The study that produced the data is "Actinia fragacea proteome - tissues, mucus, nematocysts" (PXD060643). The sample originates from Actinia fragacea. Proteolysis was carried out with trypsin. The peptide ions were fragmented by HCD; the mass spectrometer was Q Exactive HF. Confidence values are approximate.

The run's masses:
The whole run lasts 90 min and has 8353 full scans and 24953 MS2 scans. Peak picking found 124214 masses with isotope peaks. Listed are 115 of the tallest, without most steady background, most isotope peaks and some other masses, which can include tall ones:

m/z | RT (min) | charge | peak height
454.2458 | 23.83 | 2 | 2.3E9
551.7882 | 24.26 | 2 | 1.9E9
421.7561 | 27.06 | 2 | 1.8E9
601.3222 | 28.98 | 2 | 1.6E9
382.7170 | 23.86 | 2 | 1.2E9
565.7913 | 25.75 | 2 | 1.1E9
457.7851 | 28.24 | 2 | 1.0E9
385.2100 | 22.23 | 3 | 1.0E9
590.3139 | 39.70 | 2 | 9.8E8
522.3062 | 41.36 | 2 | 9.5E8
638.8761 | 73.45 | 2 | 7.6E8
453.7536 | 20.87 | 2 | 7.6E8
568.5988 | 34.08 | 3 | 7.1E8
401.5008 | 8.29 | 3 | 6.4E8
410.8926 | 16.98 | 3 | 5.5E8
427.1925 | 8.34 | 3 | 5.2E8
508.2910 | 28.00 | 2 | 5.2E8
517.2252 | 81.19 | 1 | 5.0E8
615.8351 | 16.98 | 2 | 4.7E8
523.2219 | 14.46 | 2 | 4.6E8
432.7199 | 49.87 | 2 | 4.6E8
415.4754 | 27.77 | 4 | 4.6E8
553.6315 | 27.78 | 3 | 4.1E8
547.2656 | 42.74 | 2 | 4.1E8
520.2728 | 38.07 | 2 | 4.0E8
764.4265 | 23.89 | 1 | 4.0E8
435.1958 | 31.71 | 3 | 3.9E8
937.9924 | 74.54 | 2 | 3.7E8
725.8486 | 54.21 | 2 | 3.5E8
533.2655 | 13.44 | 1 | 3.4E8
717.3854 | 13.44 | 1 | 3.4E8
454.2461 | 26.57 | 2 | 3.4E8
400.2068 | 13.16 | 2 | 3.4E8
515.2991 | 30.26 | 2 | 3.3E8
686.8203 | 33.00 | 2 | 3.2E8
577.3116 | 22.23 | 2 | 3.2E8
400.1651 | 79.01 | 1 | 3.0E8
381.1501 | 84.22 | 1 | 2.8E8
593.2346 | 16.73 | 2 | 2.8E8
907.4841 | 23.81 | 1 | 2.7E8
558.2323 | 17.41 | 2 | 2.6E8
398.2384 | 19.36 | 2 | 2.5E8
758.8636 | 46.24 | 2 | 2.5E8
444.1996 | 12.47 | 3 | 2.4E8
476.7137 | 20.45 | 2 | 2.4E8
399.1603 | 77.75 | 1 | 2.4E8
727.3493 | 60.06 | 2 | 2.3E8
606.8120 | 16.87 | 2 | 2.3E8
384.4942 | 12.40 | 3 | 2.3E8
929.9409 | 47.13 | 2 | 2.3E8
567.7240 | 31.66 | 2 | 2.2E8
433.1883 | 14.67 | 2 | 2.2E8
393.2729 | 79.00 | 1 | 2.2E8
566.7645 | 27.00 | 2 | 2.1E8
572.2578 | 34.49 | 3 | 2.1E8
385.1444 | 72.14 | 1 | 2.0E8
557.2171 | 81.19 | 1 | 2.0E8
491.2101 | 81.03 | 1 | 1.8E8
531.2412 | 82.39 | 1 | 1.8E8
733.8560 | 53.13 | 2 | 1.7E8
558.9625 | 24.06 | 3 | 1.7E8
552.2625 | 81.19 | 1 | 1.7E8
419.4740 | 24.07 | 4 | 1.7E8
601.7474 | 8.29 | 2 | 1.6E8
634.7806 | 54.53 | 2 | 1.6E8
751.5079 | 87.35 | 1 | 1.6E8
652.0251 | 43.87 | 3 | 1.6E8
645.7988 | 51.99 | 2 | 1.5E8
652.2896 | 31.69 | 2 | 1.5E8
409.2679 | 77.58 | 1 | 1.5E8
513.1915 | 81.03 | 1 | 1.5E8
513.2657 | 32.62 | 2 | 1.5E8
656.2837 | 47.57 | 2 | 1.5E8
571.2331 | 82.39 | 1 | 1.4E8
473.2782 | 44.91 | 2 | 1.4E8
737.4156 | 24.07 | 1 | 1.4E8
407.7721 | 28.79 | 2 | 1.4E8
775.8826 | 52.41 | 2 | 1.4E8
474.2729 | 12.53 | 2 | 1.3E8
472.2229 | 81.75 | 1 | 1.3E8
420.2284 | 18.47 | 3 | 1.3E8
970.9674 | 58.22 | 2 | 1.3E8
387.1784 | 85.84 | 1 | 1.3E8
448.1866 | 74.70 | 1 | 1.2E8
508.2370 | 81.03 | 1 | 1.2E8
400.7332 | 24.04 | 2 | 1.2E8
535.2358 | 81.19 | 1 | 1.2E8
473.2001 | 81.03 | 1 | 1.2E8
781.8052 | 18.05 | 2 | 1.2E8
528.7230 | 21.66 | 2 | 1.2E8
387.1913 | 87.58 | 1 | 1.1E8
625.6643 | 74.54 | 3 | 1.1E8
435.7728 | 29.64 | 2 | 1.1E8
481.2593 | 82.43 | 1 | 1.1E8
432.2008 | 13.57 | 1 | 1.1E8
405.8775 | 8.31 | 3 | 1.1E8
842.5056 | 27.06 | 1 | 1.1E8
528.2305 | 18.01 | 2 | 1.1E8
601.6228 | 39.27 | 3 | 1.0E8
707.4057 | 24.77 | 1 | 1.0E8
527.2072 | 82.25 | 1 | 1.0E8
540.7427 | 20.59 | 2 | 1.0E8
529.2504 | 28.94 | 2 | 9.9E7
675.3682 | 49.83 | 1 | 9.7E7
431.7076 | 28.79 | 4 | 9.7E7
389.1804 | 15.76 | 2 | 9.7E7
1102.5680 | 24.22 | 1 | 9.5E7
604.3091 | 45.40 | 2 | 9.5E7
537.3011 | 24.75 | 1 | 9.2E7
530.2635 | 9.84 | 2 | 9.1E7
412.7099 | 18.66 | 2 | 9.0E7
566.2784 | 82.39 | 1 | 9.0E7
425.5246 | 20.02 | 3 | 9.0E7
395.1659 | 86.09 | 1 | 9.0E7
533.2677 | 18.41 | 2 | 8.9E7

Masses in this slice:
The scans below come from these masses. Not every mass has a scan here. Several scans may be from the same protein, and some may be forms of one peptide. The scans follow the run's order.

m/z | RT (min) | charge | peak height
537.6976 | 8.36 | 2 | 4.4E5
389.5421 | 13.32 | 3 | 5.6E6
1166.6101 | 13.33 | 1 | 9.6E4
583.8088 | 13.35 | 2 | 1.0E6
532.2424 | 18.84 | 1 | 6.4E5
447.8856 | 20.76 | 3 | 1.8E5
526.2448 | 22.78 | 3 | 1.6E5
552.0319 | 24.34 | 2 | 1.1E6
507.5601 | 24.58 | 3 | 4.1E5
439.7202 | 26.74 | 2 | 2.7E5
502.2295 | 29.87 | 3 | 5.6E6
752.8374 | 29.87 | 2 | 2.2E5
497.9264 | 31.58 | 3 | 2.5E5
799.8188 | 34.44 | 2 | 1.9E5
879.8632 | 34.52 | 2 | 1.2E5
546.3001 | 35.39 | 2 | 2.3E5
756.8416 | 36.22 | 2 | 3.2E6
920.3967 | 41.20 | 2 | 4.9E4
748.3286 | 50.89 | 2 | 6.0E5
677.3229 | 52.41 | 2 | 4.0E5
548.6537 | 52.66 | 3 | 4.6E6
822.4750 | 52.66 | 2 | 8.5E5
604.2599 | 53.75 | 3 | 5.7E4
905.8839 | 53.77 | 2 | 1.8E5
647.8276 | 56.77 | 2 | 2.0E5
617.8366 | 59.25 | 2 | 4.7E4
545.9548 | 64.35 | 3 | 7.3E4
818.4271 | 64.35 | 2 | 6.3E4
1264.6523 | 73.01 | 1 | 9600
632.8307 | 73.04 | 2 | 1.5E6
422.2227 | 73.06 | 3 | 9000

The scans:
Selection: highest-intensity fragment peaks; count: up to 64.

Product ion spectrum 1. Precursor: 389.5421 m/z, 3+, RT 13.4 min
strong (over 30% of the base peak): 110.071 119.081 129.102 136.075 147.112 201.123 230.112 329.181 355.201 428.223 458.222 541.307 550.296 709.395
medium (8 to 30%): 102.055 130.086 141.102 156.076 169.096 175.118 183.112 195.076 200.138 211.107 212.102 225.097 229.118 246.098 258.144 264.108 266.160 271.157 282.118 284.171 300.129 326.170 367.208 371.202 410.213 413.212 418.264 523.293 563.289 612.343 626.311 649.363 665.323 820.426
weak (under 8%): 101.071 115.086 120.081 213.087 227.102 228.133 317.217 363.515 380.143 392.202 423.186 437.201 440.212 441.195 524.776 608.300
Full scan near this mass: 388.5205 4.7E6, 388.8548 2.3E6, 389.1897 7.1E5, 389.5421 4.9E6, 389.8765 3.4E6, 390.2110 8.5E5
Ion assignments:
101.071,imm. Q
102.055,imm. E
110.071,imm. H
129.102,y1-H2O
130.086,y1-NH3
141.102,internal PA-CO
147.112,y1
169.096,internal PA
200.138,internal QV-CO
201.123,internal VE-CO
211.107,internal VE-H2O
212.102,b2-H2O
213.087,b2-NH3
225.097,internal SH
227.102,internal EP
228.133,internal QV
229.118,internal VE
230.112,b2
258.144,internal LGS
264.108,internal GSH-H2O
266.160,y2-H2O
271.157,y5^2
282.118,internal GSH
284.171,y2
326.170,internal VEP
329.181,b3
355.201,y7^2
371.202,y3
410.213,y4-H2O
428.223,y4
440.212,b4-H2O
441.195,b4-NH3
458.222,b4
523.293,y5-H2O
524.776,y10-NH3^2
541.307,y5
563.289,internal PALGSH
608.300,b6-H2O
612.343,y6
626.311,b6
709.395,y7
820.426,y8-H2O
Top candidate: TQVEPALGSHK
Conf.: secure
Alternatives: none close
Source protein: Vitelline membrane outer layer protein 1 homolog (LOC116292777, A0A6P8HLZ2, Actinia tenebrosa)

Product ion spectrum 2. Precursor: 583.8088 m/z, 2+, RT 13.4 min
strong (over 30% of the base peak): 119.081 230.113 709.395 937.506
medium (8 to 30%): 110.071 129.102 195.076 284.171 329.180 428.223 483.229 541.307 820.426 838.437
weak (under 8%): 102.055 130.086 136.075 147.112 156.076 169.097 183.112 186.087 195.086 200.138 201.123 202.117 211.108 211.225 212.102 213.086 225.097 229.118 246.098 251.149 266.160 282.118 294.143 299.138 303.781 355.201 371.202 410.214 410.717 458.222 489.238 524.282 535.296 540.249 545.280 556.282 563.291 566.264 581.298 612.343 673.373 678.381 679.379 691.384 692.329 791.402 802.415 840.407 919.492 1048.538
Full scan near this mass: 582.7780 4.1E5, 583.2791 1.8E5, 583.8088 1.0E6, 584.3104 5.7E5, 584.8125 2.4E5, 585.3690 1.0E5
Same neutral mass as scan 1, in a different charge state and at about the same time. Shared peaks include that scan's y1, y2, y3, y4, y5, y6, y7 and y7^2.
Ion assignments:
102.055,imm. E
110.071,imm. H
129.102,y1-H2O
130.086,y1-NH3
147.112,y1
169.097,internal PA
201.123,internal VE-CO
202.117,a2
211.108,internal VE-H2O
212.102,b2-H2O
213.086,b2-NH3
225.097,internal SH
229.118,internal VE
230.113,b2
266.160,y2-H2O
282.118,internal GSH
284.171,y2
329.180,b3
355.201,y7^2
371.202,y3
410.214,y4-H2O
410.717,y8-H2O^2
428.223,y4
458.222,b4
524.282,y5-NH3
541.307,y5
563.291,internal PALGSH
612.343,y6
691.384,y7-H2O
709.395,y7
820.426,y8-H2O
838.437,y8
919.492,y9-H2O
937.506,y9
1048.538,y10-NH3
Top candidate: TQVEPALGSHK
Conf.: secure
Alternatives: none close
Source protein: Vitelline membrane outer layer protein 1 homolog (LOC116292777, A0A6P8HLZ2, Actinia tenebrosa)

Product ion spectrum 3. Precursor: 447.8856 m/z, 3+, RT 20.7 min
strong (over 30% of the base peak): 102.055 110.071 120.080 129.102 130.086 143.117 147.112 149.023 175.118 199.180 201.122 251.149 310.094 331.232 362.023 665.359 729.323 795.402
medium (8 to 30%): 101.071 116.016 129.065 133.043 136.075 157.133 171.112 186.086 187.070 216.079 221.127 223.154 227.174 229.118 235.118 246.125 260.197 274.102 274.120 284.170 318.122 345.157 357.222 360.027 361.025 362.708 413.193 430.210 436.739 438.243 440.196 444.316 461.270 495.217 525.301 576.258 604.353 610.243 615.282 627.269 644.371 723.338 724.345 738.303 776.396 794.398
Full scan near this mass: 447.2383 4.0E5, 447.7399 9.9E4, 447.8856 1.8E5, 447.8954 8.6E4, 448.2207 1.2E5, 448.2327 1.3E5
Ion assignments:
101.071,imm. Q
102.055,imm. E
110.071,imm. H
129.102,y1-H2O
130.086,y1-NH3
133.043,imm. C(cam)
147.112,y1
223.154,a2
251.149,b2
260.197,y2
331.232,y3
345.157,internal C[+57.0215]IA
444.316,y4
495.217,b4
610.243,b5
738.303,b6
Top candidate: LHEDDQC[+57.0215]IAIK
Conf.: secure
Alternatives: none close
Source protein: Histidine triad nucleotide-binding protein 1-like (LOC116301312, A0A6P8IH83, Actinia tenebrosa)

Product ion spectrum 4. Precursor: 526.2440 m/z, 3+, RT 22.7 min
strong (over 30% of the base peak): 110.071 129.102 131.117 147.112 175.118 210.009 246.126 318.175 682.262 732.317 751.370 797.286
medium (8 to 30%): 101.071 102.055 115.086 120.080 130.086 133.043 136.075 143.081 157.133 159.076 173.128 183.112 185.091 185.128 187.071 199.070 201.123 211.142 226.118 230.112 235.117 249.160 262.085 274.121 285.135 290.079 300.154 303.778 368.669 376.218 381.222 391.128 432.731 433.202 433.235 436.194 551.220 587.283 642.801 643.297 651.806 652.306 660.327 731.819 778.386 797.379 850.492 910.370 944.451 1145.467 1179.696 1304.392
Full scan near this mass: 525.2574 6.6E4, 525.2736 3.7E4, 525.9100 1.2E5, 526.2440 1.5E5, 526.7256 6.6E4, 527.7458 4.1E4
Ion assignments:
101.071,imm. Q
102.055,imm. E
110.071,imm. H
120.080,imm. F
129.102,y1-H2O
130.086,y1-NH3
133.043,imm. C(cam)
147.112,y1
246.126,a2
274.121,b2
318.175,y3
391.128,internal C[+57.0215]ET
433.202,y4
587.283,y10^2
642.801,y11-H2O^2
643.297,y6-NH3
651.806,y11^2
652.306,y11^2 iso1
660.327,y6
731.819,y12^2
732.317,y12^2 iso1
797.379,y7
944.451,y8
Top candidate: IC[+57.0215]ETQFHNIDGNK picked at isotope +1
Conf.: secure
Alternatives: none close
Source protein: Heterogeneous nuclear ribonucleoprotein D-like isoform X1 (LOC116293308, A0A6P8HNI8, Actinia tenebrosa)

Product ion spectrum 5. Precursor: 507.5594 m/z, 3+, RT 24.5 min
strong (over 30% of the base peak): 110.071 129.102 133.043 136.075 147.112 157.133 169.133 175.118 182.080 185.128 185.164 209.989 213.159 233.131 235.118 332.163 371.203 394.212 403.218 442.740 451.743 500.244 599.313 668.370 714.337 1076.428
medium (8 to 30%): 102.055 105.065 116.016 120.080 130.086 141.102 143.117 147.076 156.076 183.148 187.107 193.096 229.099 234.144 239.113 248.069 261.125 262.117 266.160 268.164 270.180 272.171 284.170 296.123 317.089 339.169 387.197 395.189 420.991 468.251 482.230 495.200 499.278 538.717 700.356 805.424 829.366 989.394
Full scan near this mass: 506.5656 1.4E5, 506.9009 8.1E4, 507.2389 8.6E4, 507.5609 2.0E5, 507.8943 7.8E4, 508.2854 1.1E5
Ion assignments:
102.055,imm. E
110.071,imm. H
129.102,y1-H2O
130.086,y1-NH3
133.043,imm. C(cam)
147.112,y1
233.131,a2
261.125,b2
266.160,y2-H2O
268.164,b3-CH4SO
284.170,y2
332.163,b3
371.203,y3
482.230,y4-H2O
495.200,y8^2
500.244,y4
538.717,y9^2
599.313,y5
714.337,y6
829.366,y7
989.394,y8
1076.428,y9
Top candidate: M[+15.9949]IALSC[+57.0215]DDVESHK
Conf.: secure
Alternatives: none close
Source protein: Peroxiredoxin-6-like (LOC116304834, A0A6P8IU89, Actinia tenebrosa)

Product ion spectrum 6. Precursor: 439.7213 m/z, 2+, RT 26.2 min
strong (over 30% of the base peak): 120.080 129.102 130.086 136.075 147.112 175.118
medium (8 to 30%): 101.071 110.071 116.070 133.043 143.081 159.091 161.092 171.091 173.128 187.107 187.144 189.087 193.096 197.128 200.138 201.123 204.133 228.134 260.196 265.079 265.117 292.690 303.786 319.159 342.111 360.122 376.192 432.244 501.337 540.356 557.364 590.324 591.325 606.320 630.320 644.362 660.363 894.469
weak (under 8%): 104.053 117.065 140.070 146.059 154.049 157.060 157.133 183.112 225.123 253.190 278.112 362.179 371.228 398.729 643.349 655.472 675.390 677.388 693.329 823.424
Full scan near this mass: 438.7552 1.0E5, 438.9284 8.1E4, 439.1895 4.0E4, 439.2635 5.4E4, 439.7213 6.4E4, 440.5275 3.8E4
Ion assignments: none
Top candidate: not identified

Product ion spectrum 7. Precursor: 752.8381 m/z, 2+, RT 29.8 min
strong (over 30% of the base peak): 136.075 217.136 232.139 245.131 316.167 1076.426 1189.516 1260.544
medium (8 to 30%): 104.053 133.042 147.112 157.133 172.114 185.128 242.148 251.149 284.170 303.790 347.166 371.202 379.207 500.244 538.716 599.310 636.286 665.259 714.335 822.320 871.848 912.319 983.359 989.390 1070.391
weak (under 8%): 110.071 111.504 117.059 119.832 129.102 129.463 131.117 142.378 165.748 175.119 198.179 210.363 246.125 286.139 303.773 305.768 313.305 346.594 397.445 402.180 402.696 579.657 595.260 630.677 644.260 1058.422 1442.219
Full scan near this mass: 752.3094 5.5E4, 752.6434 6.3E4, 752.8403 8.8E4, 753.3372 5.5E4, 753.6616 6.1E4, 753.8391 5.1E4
Compared with scan 5, the neutral mass is about 15.99 Da lighter. The peaks in common include scan 5's y2, y3, y4, y5, y6, y8, y9 and y9^2. Moved by the same mass: that scan's b2 to 245.131, b3 to 316.167.
Ion assignments:
104.053,imm. M
110.071,imm. H
129.102,y1-H2O
133.042,imm. C(cam)
147.112,y1
157.133,internal IA-CO
185.128,internal IA
217.136,a2
245.131,b2
284.170,y2
316.167,b3
371.202,y3
500.244,y4
538.716,y9^2
595.260,y10^2
599.310,y5
714.335,y6
989.390,y8
1058.422,y9-H2O
1076.426,y9
1189.516,y10
1260.544,y11
Top candidate: MIALSC[+57.0215]DDVESHK
Conf.: secure
Alternatives: none close
Source protein: Peroxiredoxin-6-like (LOC116304834, A0A6P8IU89, Actinia tenebrosa)

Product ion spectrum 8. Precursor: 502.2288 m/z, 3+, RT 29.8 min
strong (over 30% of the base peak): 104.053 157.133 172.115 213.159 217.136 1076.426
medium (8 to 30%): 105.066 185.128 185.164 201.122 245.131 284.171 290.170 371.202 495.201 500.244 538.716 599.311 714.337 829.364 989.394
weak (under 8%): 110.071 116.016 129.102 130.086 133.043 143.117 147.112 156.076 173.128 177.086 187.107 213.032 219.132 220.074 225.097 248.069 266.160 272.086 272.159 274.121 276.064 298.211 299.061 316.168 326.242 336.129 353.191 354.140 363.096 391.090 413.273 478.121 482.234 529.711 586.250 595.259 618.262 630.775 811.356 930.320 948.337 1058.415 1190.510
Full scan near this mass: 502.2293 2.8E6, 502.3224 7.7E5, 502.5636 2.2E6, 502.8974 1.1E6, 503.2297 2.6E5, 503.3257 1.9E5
The same neutral mass as scan 7, in a different charge state and at about the same time. The peaks in common include scan 7's y3, y4, y5, y6, y8, y9, y9^2 and y10^2.
Ion assignments:
104.053,imm. M
110.071,imm. H
129.102,y1-H2O
130.086,y1-NH3
133.043,imm. C(cam)
147.112,y1
157.133,internal IA-CO
173.128,internal LS-CO
185.128,internal IA
201.122,internal LS
217.136,a2
220.074,internal SC[+57.0215]-CO
225.097,internal SH
245.131,b2
248.069,internal SC[+57.0215]
266.160,y2-H2O
272.159,internal ALS
276.064,internal C[+57.0215]D
284.171,y2
298.211,internal IAL
316.168,b3
336.129,internal ESH-H2O
353.191,y3-H2O
354.140,internal ESH
363.096,internal SC[+57.0215]D
371.202,y3
391.090,internal C[+57.0215]DD
478.121,internal SC[+57.0215]DD
482.234,y4-H2O
495.201,y8^2
500.244,y4
529.711,y9-H2O^2
538.716,y9^2
586.250,y10-H2O^2
595.259,y10^2
599.311,y5
630.775,y11^2
714.337,y6
811.356,y7-H2O
829.364,y7
989.394,y8
1058.415,y9-H2O
1076.426,y9
Top candidate: MIALSC[+57.0215]DDVESHK
Conf.: secure
Alternatives: none close
Source protein: Peroxiredoxin-6-like (LOC116304834, A0A6P8IU89, Actinia tenebrosa)

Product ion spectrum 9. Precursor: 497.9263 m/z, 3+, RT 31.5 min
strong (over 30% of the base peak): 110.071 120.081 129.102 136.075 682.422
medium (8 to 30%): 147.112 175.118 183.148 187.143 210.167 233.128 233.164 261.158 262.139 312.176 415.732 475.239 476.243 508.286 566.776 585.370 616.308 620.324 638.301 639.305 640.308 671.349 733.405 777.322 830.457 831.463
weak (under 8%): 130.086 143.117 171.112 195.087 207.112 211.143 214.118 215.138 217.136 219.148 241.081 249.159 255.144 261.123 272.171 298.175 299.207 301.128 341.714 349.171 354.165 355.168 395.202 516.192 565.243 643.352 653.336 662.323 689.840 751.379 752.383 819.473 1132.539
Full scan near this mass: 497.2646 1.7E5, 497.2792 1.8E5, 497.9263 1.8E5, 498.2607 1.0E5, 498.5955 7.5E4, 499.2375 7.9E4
Ion assignments:
120.081,imm. F
129.102,y1-H2O
130.086,y1-NH3
147.112,y1
214.118,internal VGG
233.164,a2
261.158,b2
262.139,y2
299.207,internal GLK
516.192,internal PDTSD
565.243,y5
566.776,y11^2
616.308,y12^2
689.840,y13^2
777.322,y7
1132.539,y11
Top candidate: IFVGGLKPDTSDDK
Conf.: secure
Alternatives: none close
Source protein: Heterogeneous nuclear ribonucleoprotein D-like isoform X1 (LOC116293308, A0A6P8HNI8, Actinia tenebrosa)

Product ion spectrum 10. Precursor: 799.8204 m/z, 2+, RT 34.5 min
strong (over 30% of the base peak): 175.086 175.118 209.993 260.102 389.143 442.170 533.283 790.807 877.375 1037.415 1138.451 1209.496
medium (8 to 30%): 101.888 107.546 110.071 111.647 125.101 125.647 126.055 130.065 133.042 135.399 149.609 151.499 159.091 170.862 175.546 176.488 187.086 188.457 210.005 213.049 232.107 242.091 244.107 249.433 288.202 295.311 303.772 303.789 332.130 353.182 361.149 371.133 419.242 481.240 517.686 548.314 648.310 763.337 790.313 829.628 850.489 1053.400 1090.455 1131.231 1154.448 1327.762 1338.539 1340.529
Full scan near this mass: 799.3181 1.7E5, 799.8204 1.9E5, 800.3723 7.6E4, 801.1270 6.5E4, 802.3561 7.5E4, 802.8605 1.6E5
Ion assignments: none
Top candidate: no peptide assigned

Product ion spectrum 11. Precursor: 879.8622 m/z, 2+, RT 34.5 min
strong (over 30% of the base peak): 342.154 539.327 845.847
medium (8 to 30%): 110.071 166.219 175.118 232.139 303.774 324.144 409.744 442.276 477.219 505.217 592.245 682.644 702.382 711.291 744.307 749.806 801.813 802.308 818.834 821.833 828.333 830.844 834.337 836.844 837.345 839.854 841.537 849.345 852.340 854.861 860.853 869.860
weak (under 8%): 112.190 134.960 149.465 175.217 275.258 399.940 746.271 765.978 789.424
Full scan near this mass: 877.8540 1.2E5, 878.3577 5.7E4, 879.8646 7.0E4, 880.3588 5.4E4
Ion assignments: none
Top candidate: no peptide assigned

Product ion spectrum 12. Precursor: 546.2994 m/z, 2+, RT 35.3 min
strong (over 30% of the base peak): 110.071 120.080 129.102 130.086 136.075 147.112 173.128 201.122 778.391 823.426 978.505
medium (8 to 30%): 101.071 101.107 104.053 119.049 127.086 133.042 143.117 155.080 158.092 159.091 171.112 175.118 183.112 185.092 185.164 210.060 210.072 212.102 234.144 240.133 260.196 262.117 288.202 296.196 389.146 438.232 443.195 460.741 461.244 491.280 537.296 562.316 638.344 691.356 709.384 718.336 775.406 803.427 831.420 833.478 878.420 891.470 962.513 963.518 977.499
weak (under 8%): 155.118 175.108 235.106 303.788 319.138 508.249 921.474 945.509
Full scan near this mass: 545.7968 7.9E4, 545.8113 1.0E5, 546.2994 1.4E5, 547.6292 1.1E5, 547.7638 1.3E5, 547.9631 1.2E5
Ion assignments:
101.107,imm. K
129.102,y1-H2O
130.086,y1-NH3
147.112,y1
173.128,a2
183.112,b2-H2O
201.122,b2
260.196,y2
296.196,b3-H2O
491.280,y5
537.296,prec-H2O^2
562.316,y6
691.356,y7
778.391,y8
891.470,y9
978.505,y10
Top candidate: LSLSEASSGLK
Conf.: secure
Alternatives: none close
Source protein: Collagen alpha-1(XII) chain-like (LOC116300634, A0A6P8IFA0, Actinia tenebrosa)

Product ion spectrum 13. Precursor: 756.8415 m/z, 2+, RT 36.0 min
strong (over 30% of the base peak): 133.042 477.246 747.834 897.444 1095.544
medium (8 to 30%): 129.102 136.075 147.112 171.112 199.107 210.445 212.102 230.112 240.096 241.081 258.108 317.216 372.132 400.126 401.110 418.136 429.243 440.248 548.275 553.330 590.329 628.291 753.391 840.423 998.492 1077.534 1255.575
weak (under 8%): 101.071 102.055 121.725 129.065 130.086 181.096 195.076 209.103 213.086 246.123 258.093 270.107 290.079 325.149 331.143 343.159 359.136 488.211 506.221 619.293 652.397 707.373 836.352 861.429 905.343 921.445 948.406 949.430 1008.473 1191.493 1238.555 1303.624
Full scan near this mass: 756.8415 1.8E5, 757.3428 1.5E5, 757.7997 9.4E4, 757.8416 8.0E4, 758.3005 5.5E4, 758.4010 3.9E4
Ion assignments:
101.071,a1
102.055,imm. E
129.102,y1-H2O
130.086,y1-NH3
133.042,imm. C(cam)
136.075,imm. Y
147.112,y1
171.112,internal GL
181.096,internal PT-H2O
199.107,internal PT
230.112,a2
240.096,b2-H2O
241.081,b2-NH3
258.108,b2
290.079,internal EC[+57.0215]
317.216,y3
331.143,internal IC[+57.0215]G
343.159,internal PTGS
359.136,internal C[+57.0215]PT
400.126,b3-H2O
401.110,b3-NH3
418.136,b3
477.246,y4
506.221,internal PTGSY
548.275,y10^2
590.329,y5
628.291,y11^2
747.834,prec-H2O^2
753.391,y6
840.423,y7
897.444,y8
905.343,b8-H2O
998.492,y9
1077.534,y10-H2O
1095.544,y10
1238.555,y11-NH3
1255.575,y11
Top candidate: QEC[+57.0215]PTGSYIC[+57.0215]GLK
Conf.: secure
Alternatives: none close
Source protein: a variant or close relative of Vitelline membrane outer layer protein 1 homolog (LOC116292777, A0A6P8HLZ2, Actinia tenebrosa)

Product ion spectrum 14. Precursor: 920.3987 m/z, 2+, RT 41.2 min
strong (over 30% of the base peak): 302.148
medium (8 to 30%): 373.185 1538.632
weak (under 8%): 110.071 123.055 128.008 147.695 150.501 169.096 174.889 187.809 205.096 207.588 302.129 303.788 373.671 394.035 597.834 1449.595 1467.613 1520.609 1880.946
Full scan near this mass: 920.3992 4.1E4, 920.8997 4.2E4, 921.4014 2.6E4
Ion assignments:
110.071,imm. H
169.096,internal AP
205.096,y1
302.148,y2
373.185,y3
1449.595,b14-H2O
1467.613,b14
1538.632,b15
Top candidate: TYC[+57.0215]GSHSNSVTSSVAPW
Conf.: uncertain
Alternatives: none close
Source protein: Vitelline membrane outer layer protein 1 homolog (LOC116292777, A0A6P8HLZ2, Actinia tenebrosa), if the peptide is right

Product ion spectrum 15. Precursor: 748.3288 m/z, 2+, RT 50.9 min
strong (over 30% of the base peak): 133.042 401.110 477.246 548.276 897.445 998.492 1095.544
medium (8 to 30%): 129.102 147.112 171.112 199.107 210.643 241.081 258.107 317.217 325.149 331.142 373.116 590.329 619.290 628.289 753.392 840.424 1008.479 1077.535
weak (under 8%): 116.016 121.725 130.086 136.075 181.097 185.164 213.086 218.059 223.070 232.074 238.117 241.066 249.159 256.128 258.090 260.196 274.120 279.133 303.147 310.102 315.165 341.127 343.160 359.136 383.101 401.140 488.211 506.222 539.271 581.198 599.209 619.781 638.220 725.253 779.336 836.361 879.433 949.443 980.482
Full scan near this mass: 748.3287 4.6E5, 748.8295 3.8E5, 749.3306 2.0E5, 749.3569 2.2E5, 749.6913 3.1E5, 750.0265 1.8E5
Relative to scan 13, this peptide measures about 17.03 Da lighter. The peaks in common include that scan's y5, y6, y7, y8, y9, y10, y10^2 and y11^2. Shifted by that mass: scan 13's b2 to 241.081, b3 to 401.110.
Ion assignments:
129.102,y1-H2O
130.086,y1-NH3
133.042,imm. C(cam)
136.075,imm. Y
147.112,y1
171.112,internal GL
181.097,internal PT-H2O
199.107,internal PT
213.086,a2
218.059,internal C[+57.0215]G
223.070,b2-H2O
238.117,internal PTG-H2O
241.081,b2
256.128,internal PTG
258.090,internal C[+57.0215]P
260.196,y2
274.120,internal IC[+57.0215]
317.217,y3
331.142,internal IC[+57.0215]G
341.127,internal C[+57.0215]PT-H2O
343.160,internal PTGS
359.136,internal C[+57.0215]PT
373.116,a3
383.101,b3-H2O
401.110,b3
477.246,y4
506.222,internal PTGSY
539.271,y10-H2O^2
548.276,y10^2
581.198,b5-H2O
590.329,y5
599.209,b5
619.290,y11-H2O^2
619.781,y11-NH3^2
628.289,y11^2
638.220,b6-H2O
725.253,b7-H2O
753.392,y6
840.424,y7
879.433,y8-H2O
897.445,y8
980.482,y9-H2O
998.492,y9
1077.535,y10-H2O
1095.544,y10
Top candidate: [-17.0265]-QEC[+57.0215]PTGSYIC[+57.0215]GLK
Conf.: secure
Alternatives: none close
Source protein: a variant or close relative of Vitelline membrane outer layer protein 1 homolog (LOC116292777, A0A6P8HLZ2, Actinia tenebrosa)

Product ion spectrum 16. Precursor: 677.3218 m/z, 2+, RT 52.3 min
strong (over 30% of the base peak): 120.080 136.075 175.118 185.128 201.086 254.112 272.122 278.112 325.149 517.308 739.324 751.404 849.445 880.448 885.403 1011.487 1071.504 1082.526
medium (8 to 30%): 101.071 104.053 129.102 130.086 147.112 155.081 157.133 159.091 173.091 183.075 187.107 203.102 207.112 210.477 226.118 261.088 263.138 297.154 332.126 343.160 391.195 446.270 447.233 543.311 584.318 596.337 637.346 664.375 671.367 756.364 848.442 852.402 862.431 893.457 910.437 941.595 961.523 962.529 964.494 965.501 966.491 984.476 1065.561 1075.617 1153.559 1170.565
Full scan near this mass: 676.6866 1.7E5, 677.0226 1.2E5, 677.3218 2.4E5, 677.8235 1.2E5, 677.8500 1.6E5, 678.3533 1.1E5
Ion assignments:
104.053,imm. M
120.080,imm. F
157.133,internal AL-CO
173.091,a2
175.118,y1
183.075,b2-H2O
185.128,internal AL
201.086,b2
254.112,b3-H2O
261.088,internal ME
272.122,b3
325.149,b4-H2O
332.126,internal AME
343.160,b4
446.270,y4
517.308,y5
664.375,y6
751.404,y7
862.431,y8-H2O
880.448,y8
1011.487,y9
1082.526,y10
1153.559,y11
Top candidate: EAAAMESFASALR
Conf.: secure
Alternatives: none close
Source protein: T-complex protein 1 subunit beta (LOC116289398, A0A6P8HHW9, Actinia tenebrosa)
Another precursor seems to contribute: IMAHAIQQAVLLGYNEEK, charge 3, m/z 676.69; its peaks: y1 147.112, b6 637.346, y6 739.324, y7 852.402, b8 893.457, b9 964.494

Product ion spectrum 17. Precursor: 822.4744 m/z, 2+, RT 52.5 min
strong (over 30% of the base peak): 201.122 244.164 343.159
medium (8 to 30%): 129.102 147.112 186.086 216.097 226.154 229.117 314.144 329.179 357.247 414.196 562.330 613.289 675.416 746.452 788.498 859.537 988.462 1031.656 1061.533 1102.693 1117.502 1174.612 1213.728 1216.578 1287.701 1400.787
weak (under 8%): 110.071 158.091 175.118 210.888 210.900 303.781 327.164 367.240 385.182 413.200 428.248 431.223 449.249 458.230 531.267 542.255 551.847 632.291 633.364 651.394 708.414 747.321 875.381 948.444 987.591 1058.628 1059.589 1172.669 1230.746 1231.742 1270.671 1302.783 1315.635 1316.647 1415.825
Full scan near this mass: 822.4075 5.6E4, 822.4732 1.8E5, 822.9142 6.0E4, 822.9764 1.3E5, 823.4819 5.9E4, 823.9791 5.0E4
Ion assignments:
110.071,imm. H
129.102,y1-H2O
147.112,y1
158.091,internal NA-CO
186.086,internal NA
201.122,a2
226.154,y2-H2O
229.117,b2
244.164,y2
314.144,internal NAQ
343.159,b3
357.247,y3
385.182,internal NAQA
414.196,b4
449.249,internal PTHL
531.267,b10^2
542.255,b5
551.847,y10^2
562.330,internal PTHLL
613.289,b6
651.394,y12^2
675.416,internal PTHLLI
708.414,y13^2
948.444,b9
1031.656,y9
1061.533,b10
1102.693,y10
1174.612,b11
1213.728,y11-NH3
1230.746,y11
1231.742,y11 iso1
1270.671,b12-NH3
1287.701,b12
1400.787,b13
1415.825,y13
Top candidate: DINAQAPTHLLIIPK
Conf.: secure
Alternatives: none close
Source protein: Histidine triad nucleotide-binding protein 1-like (LOC116301312, A0A6P8IH83, Actinia tenebrosa)

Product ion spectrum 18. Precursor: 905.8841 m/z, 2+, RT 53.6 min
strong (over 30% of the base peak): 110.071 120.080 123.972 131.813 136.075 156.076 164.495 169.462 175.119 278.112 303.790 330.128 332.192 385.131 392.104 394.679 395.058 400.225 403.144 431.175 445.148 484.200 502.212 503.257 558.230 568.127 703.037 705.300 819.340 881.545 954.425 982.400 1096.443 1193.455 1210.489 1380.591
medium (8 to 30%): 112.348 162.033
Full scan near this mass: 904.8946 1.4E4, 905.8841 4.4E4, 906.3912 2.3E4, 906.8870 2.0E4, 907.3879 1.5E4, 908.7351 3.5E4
Ion assignments:
110.071,imm. H
120.080,imm. F
136.075,imm. Y
156.076,y1
278.112,internal NY
330.128,b3
403.144,internal DDTA
431.175,b4
445.148,y3
484.200,b5-H2O
502.212,b5
558.230,y4
705.300,y5
819.340,y6
982.400,y7
1096.443,y8
1193.455,y9-NH3
1210.489,y9
1380.591,y11
Top candidate: VDDTAVNNYNFLC[+57.0215]EH
Conf.: secure
Alternatives: none close
Source protein: Vitelline membrane outer layer protein 1 homolog (LOC116292777, A0A6P8HLZ2, Actinia tenebrosa)

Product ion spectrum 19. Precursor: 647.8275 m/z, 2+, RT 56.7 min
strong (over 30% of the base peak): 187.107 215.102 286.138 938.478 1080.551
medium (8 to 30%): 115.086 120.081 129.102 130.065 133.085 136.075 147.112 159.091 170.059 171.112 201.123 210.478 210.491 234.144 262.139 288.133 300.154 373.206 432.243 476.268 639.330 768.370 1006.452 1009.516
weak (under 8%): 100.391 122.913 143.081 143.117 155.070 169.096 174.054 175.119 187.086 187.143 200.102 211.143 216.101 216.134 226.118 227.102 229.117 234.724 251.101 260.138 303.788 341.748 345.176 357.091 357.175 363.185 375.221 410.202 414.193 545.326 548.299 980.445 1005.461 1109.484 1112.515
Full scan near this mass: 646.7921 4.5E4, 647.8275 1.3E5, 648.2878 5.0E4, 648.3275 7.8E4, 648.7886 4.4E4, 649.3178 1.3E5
Ion assignments:
115.086,internal AA-CO
129.102,y1-H2O
136.075,imm. Y
143.081,internal AA
143.117,internal VA-CO
147.112,y1
171.112,internal VA
187.107,a2
200.102,internal AAG
215.102,b2
216.134,y2-H2O
234.144,y2
286.138,b3
300.154,internal GLE
345.176,y3-H2O
357.175,b4
363.185,y3
414.193,b5
476.268,y4
639.330,y5
768.370,y6
938.478,y8
1009.516,y9
1080.551,y10
Top candidate: DVAAGLEYLESK
Conf.: secure
Alternatives: none close
Source protein: Tyrosine-protein kinase (LOC116300556, A0A6P8I9M1, Actinia tenebrosa)

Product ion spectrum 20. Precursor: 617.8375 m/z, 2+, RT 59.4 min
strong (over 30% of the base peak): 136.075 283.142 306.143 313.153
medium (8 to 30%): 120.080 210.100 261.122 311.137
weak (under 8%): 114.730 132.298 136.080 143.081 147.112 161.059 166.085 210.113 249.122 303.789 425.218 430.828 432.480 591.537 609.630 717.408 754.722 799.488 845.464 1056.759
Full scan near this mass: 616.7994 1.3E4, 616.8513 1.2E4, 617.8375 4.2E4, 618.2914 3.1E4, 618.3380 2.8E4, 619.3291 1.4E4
Ion assignments: none
Top candidate: none found

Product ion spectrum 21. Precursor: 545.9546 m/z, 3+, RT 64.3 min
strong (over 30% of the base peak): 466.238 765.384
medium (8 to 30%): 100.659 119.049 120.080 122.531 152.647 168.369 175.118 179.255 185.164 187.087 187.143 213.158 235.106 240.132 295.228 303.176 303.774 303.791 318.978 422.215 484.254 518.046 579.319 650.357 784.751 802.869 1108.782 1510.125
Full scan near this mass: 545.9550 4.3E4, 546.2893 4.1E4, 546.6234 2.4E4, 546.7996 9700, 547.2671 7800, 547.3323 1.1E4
Ion assignments:
175.118,y1
185.164,a2
213.158,b2
303.176,y2
466.238,y3
579.319,y4
650.357,y5
765.384,y6
Top candidate: VLTLC[+57.0215]NAVDAIYQR
Conf.: secure
Alternatives: none close
Source protein: Snake venom metalloproteinase H4-like (LOC116307759, A0A6P8J2T2, Actinia tenebrosa)

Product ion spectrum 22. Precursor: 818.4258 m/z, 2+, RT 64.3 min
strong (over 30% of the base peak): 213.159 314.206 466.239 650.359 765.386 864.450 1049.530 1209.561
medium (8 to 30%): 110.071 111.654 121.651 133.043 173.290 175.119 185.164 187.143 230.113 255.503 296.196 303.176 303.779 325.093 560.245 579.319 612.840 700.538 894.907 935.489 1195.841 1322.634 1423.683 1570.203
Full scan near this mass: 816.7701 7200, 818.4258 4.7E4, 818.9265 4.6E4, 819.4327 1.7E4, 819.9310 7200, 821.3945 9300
The same neutral mass as scan 21, at another charge and at about the same time. The peaks in common include scan 21's b2, y1, y2, y3, y4, y5 and y6.
Ion assignments:
133.043,imm. C(cam)
175.119,y1
185.164,a2
213.159,b2
296.196,b3-H2O
303.176,y2
314.206,b3
466.239,y3
579.319,y4
650.359,y5
765.386,y6
864.450,y7
935.489,y8
1049.530,y9
1209.561,y10
1322.634,y11
1423.683,y12
Top candidate: VLTLC[+57.0215]NAVDAIYQR
Conf.: secure
Alternatives: none close
Source protein: Snake venom metalloproteinase H4-like (LOC116307759, A0A6P8J2T2, Actinia tenebrosa)

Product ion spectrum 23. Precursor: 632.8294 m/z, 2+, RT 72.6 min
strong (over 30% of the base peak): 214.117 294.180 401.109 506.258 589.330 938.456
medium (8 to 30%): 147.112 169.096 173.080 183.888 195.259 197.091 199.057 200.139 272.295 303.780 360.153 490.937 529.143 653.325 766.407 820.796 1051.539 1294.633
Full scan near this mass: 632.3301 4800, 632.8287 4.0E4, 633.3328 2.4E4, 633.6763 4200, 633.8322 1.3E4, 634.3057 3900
Ion assignments:
147.112,y1
197.091,b2-NH3
214.117,b2
294.180,y2
360.153,internal FPD
506.258,y4
653.325,y5
766.407,y6
938.456,y8
1051.539,y9
Top candidate: VNLGDIFPDFK
Conf.: secure
Alternatives: none close
Source protein: Peroxiredoxin-6-like (LOC116304834, A0A6P8IU89, Actinia tenebrosa)

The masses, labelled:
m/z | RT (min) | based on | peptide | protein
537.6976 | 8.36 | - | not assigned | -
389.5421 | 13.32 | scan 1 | TQVEPALGSHK | Vitelline membrane outer layer protein 1 homolog (A0A6P8HLZ2)
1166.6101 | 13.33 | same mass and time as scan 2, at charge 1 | TQVEPALGSHK | Vitelline membrane outer layer protein 1 homolog (A0A6P8HLZ2)
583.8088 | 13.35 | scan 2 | TQVEPALGSHK | Vitelline membrane outer layer protein 1 homolog (A0A6P8HLZ2)
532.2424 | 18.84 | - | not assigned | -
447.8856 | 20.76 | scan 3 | LHEDDQC[+57.0215]IAIK | Histidine triad nucleotide-binding protein 1-like (A0A6P8IH83)
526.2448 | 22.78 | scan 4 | IC[+57.0215]ETQFHNIDGNK picked at isotope +1 | Heterogeneous nuclear ribonucleoprotein D-like isoform X1 (A0A6P8HNI8)
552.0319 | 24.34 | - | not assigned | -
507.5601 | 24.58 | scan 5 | M[+15.9949]IALSC[+57.0215]DDVESHK | Peroxiredoxin-6-like (A0A6P8IU89)
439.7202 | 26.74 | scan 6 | not assigned | -
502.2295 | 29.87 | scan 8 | MIALSC[+57.0215]DDVESHK | Peroxiredoxin-6-like (A0A6P8IU89)
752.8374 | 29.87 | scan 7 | MIALSC[+57.0215]DDVESHK | Peroxiredoxin-6-like (A0A6P8IU89)
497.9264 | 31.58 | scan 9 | IFVGGLKPDTSDDK | Heterogeneous nuclear ribonucleoprotein D-like isoform X1 (A0A6P8HNI8)
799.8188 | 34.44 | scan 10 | not assigned | -
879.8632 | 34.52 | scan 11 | not assigned | -
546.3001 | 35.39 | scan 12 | LSLSEASSGLK | Collagen alpha-1(XII) chain-like (A0A6P8IFA0)
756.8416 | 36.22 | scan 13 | QEC[+57.0215]PTGSYIC[+57.0215]GLK | a variant or close relative of Vitelline membrane outer layer protein 1 homolog (A0A6P8HLZ2)
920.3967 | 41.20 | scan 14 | TYC[+57.0215]GSHSNSVTSSVAPW (uncertain) | Vitelline membrane outer layer protein 1 homolog (A0A6P8HLZ2), if the peptide is right
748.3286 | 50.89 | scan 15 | [-17.0265]-QEC[+57.0215]PTGSYIC[+57.0215]GLK | a variant or close relative of Vitelline membrane outer layer protein 1 homolog (A0A6P8HLZ2)
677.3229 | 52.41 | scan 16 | EAAAMESFASALR | T-complex protein 1 subunit beta (A0A6P8HHW9)
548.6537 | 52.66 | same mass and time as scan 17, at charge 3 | DINAQAPTHLLIIPK | Histidine triad nucleotide-binding protein 1-like (A0A6P8IH83)
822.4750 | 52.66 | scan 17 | DINAQAPTHLLIIPK | Histidine triad nucleotide-binding protein 1-like (A0A6P8IH83)
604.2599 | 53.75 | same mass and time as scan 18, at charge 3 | VDDTAVNNYNFLC[+57.0215]EH | Vitelline membrane outer layer protein 1 homolog (A0A6P8HLZ2)
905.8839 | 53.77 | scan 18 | VDDTAVNNYNFLC[+57.0215]EH | Vitelline membrane outer layer protein 1 homolog (A0A6P8HLZ2)
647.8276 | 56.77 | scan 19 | DVAAGLEYLESK | Tyrosine-protein kinase (A0A6P8I9M1)
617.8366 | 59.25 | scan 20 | not assigned | -
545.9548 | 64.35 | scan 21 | VLTLC[+57.0215]NAVDAIYQR | Snake venom metalloproteinase H4-like (A0A6P8J2T2)
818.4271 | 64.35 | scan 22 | VLTLC[+57.0215]NAVDAIYQR | Snake venom metalloproteinase H4-like (A0A6P8J2T2)
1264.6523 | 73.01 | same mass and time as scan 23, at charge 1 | VNLGDIFPDFK | Peroxiredoxin-6-like (A0A6P8IU89)
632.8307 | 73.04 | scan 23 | VNLGDIFPDFK | Peroxiredoxin-6-like (A0A6P8IU89)
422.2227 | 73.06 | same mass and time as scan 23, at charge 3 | VNLGDIFPDFK | Peroxiredoxin-6-like (A0A6P8IU89)

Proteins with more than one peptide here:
- Scans 1, 2, 13, 15 and 18: 3 peptides of Vitelline membrane outer layer protein 1 homolog (LOC116292777, A0A6P8HLZ2, Actinia tenebrosa) or of its close relatives. Scan 14 may belong here too.
- Scans 3 and 17: 2 peptides of Histidine triad nucleotide-binding protein 1-like (LOC116301312, A0A6P8IH83, Actinia tenebrosa). These scans cover residues 21-46 of its 115 residues.
- Scans 4 and 9: 2 peptides of Heterogeneous nuclear ribonucleoprotein D-like isoform X1 (LOC116293308, A0A6P8HNI8, Actinia tenebrosa). These scans cover residues 120-133 and 175-187 of its 367 residues.
- Scans 5, 7, 8 and 23: 2 peptides of Peroxiredoxin-6-like (LOC116304834, A0A6P8IU89, Actinia tenebrosa). These scans cover residues 2-12 and 65-77 of its 218 residues.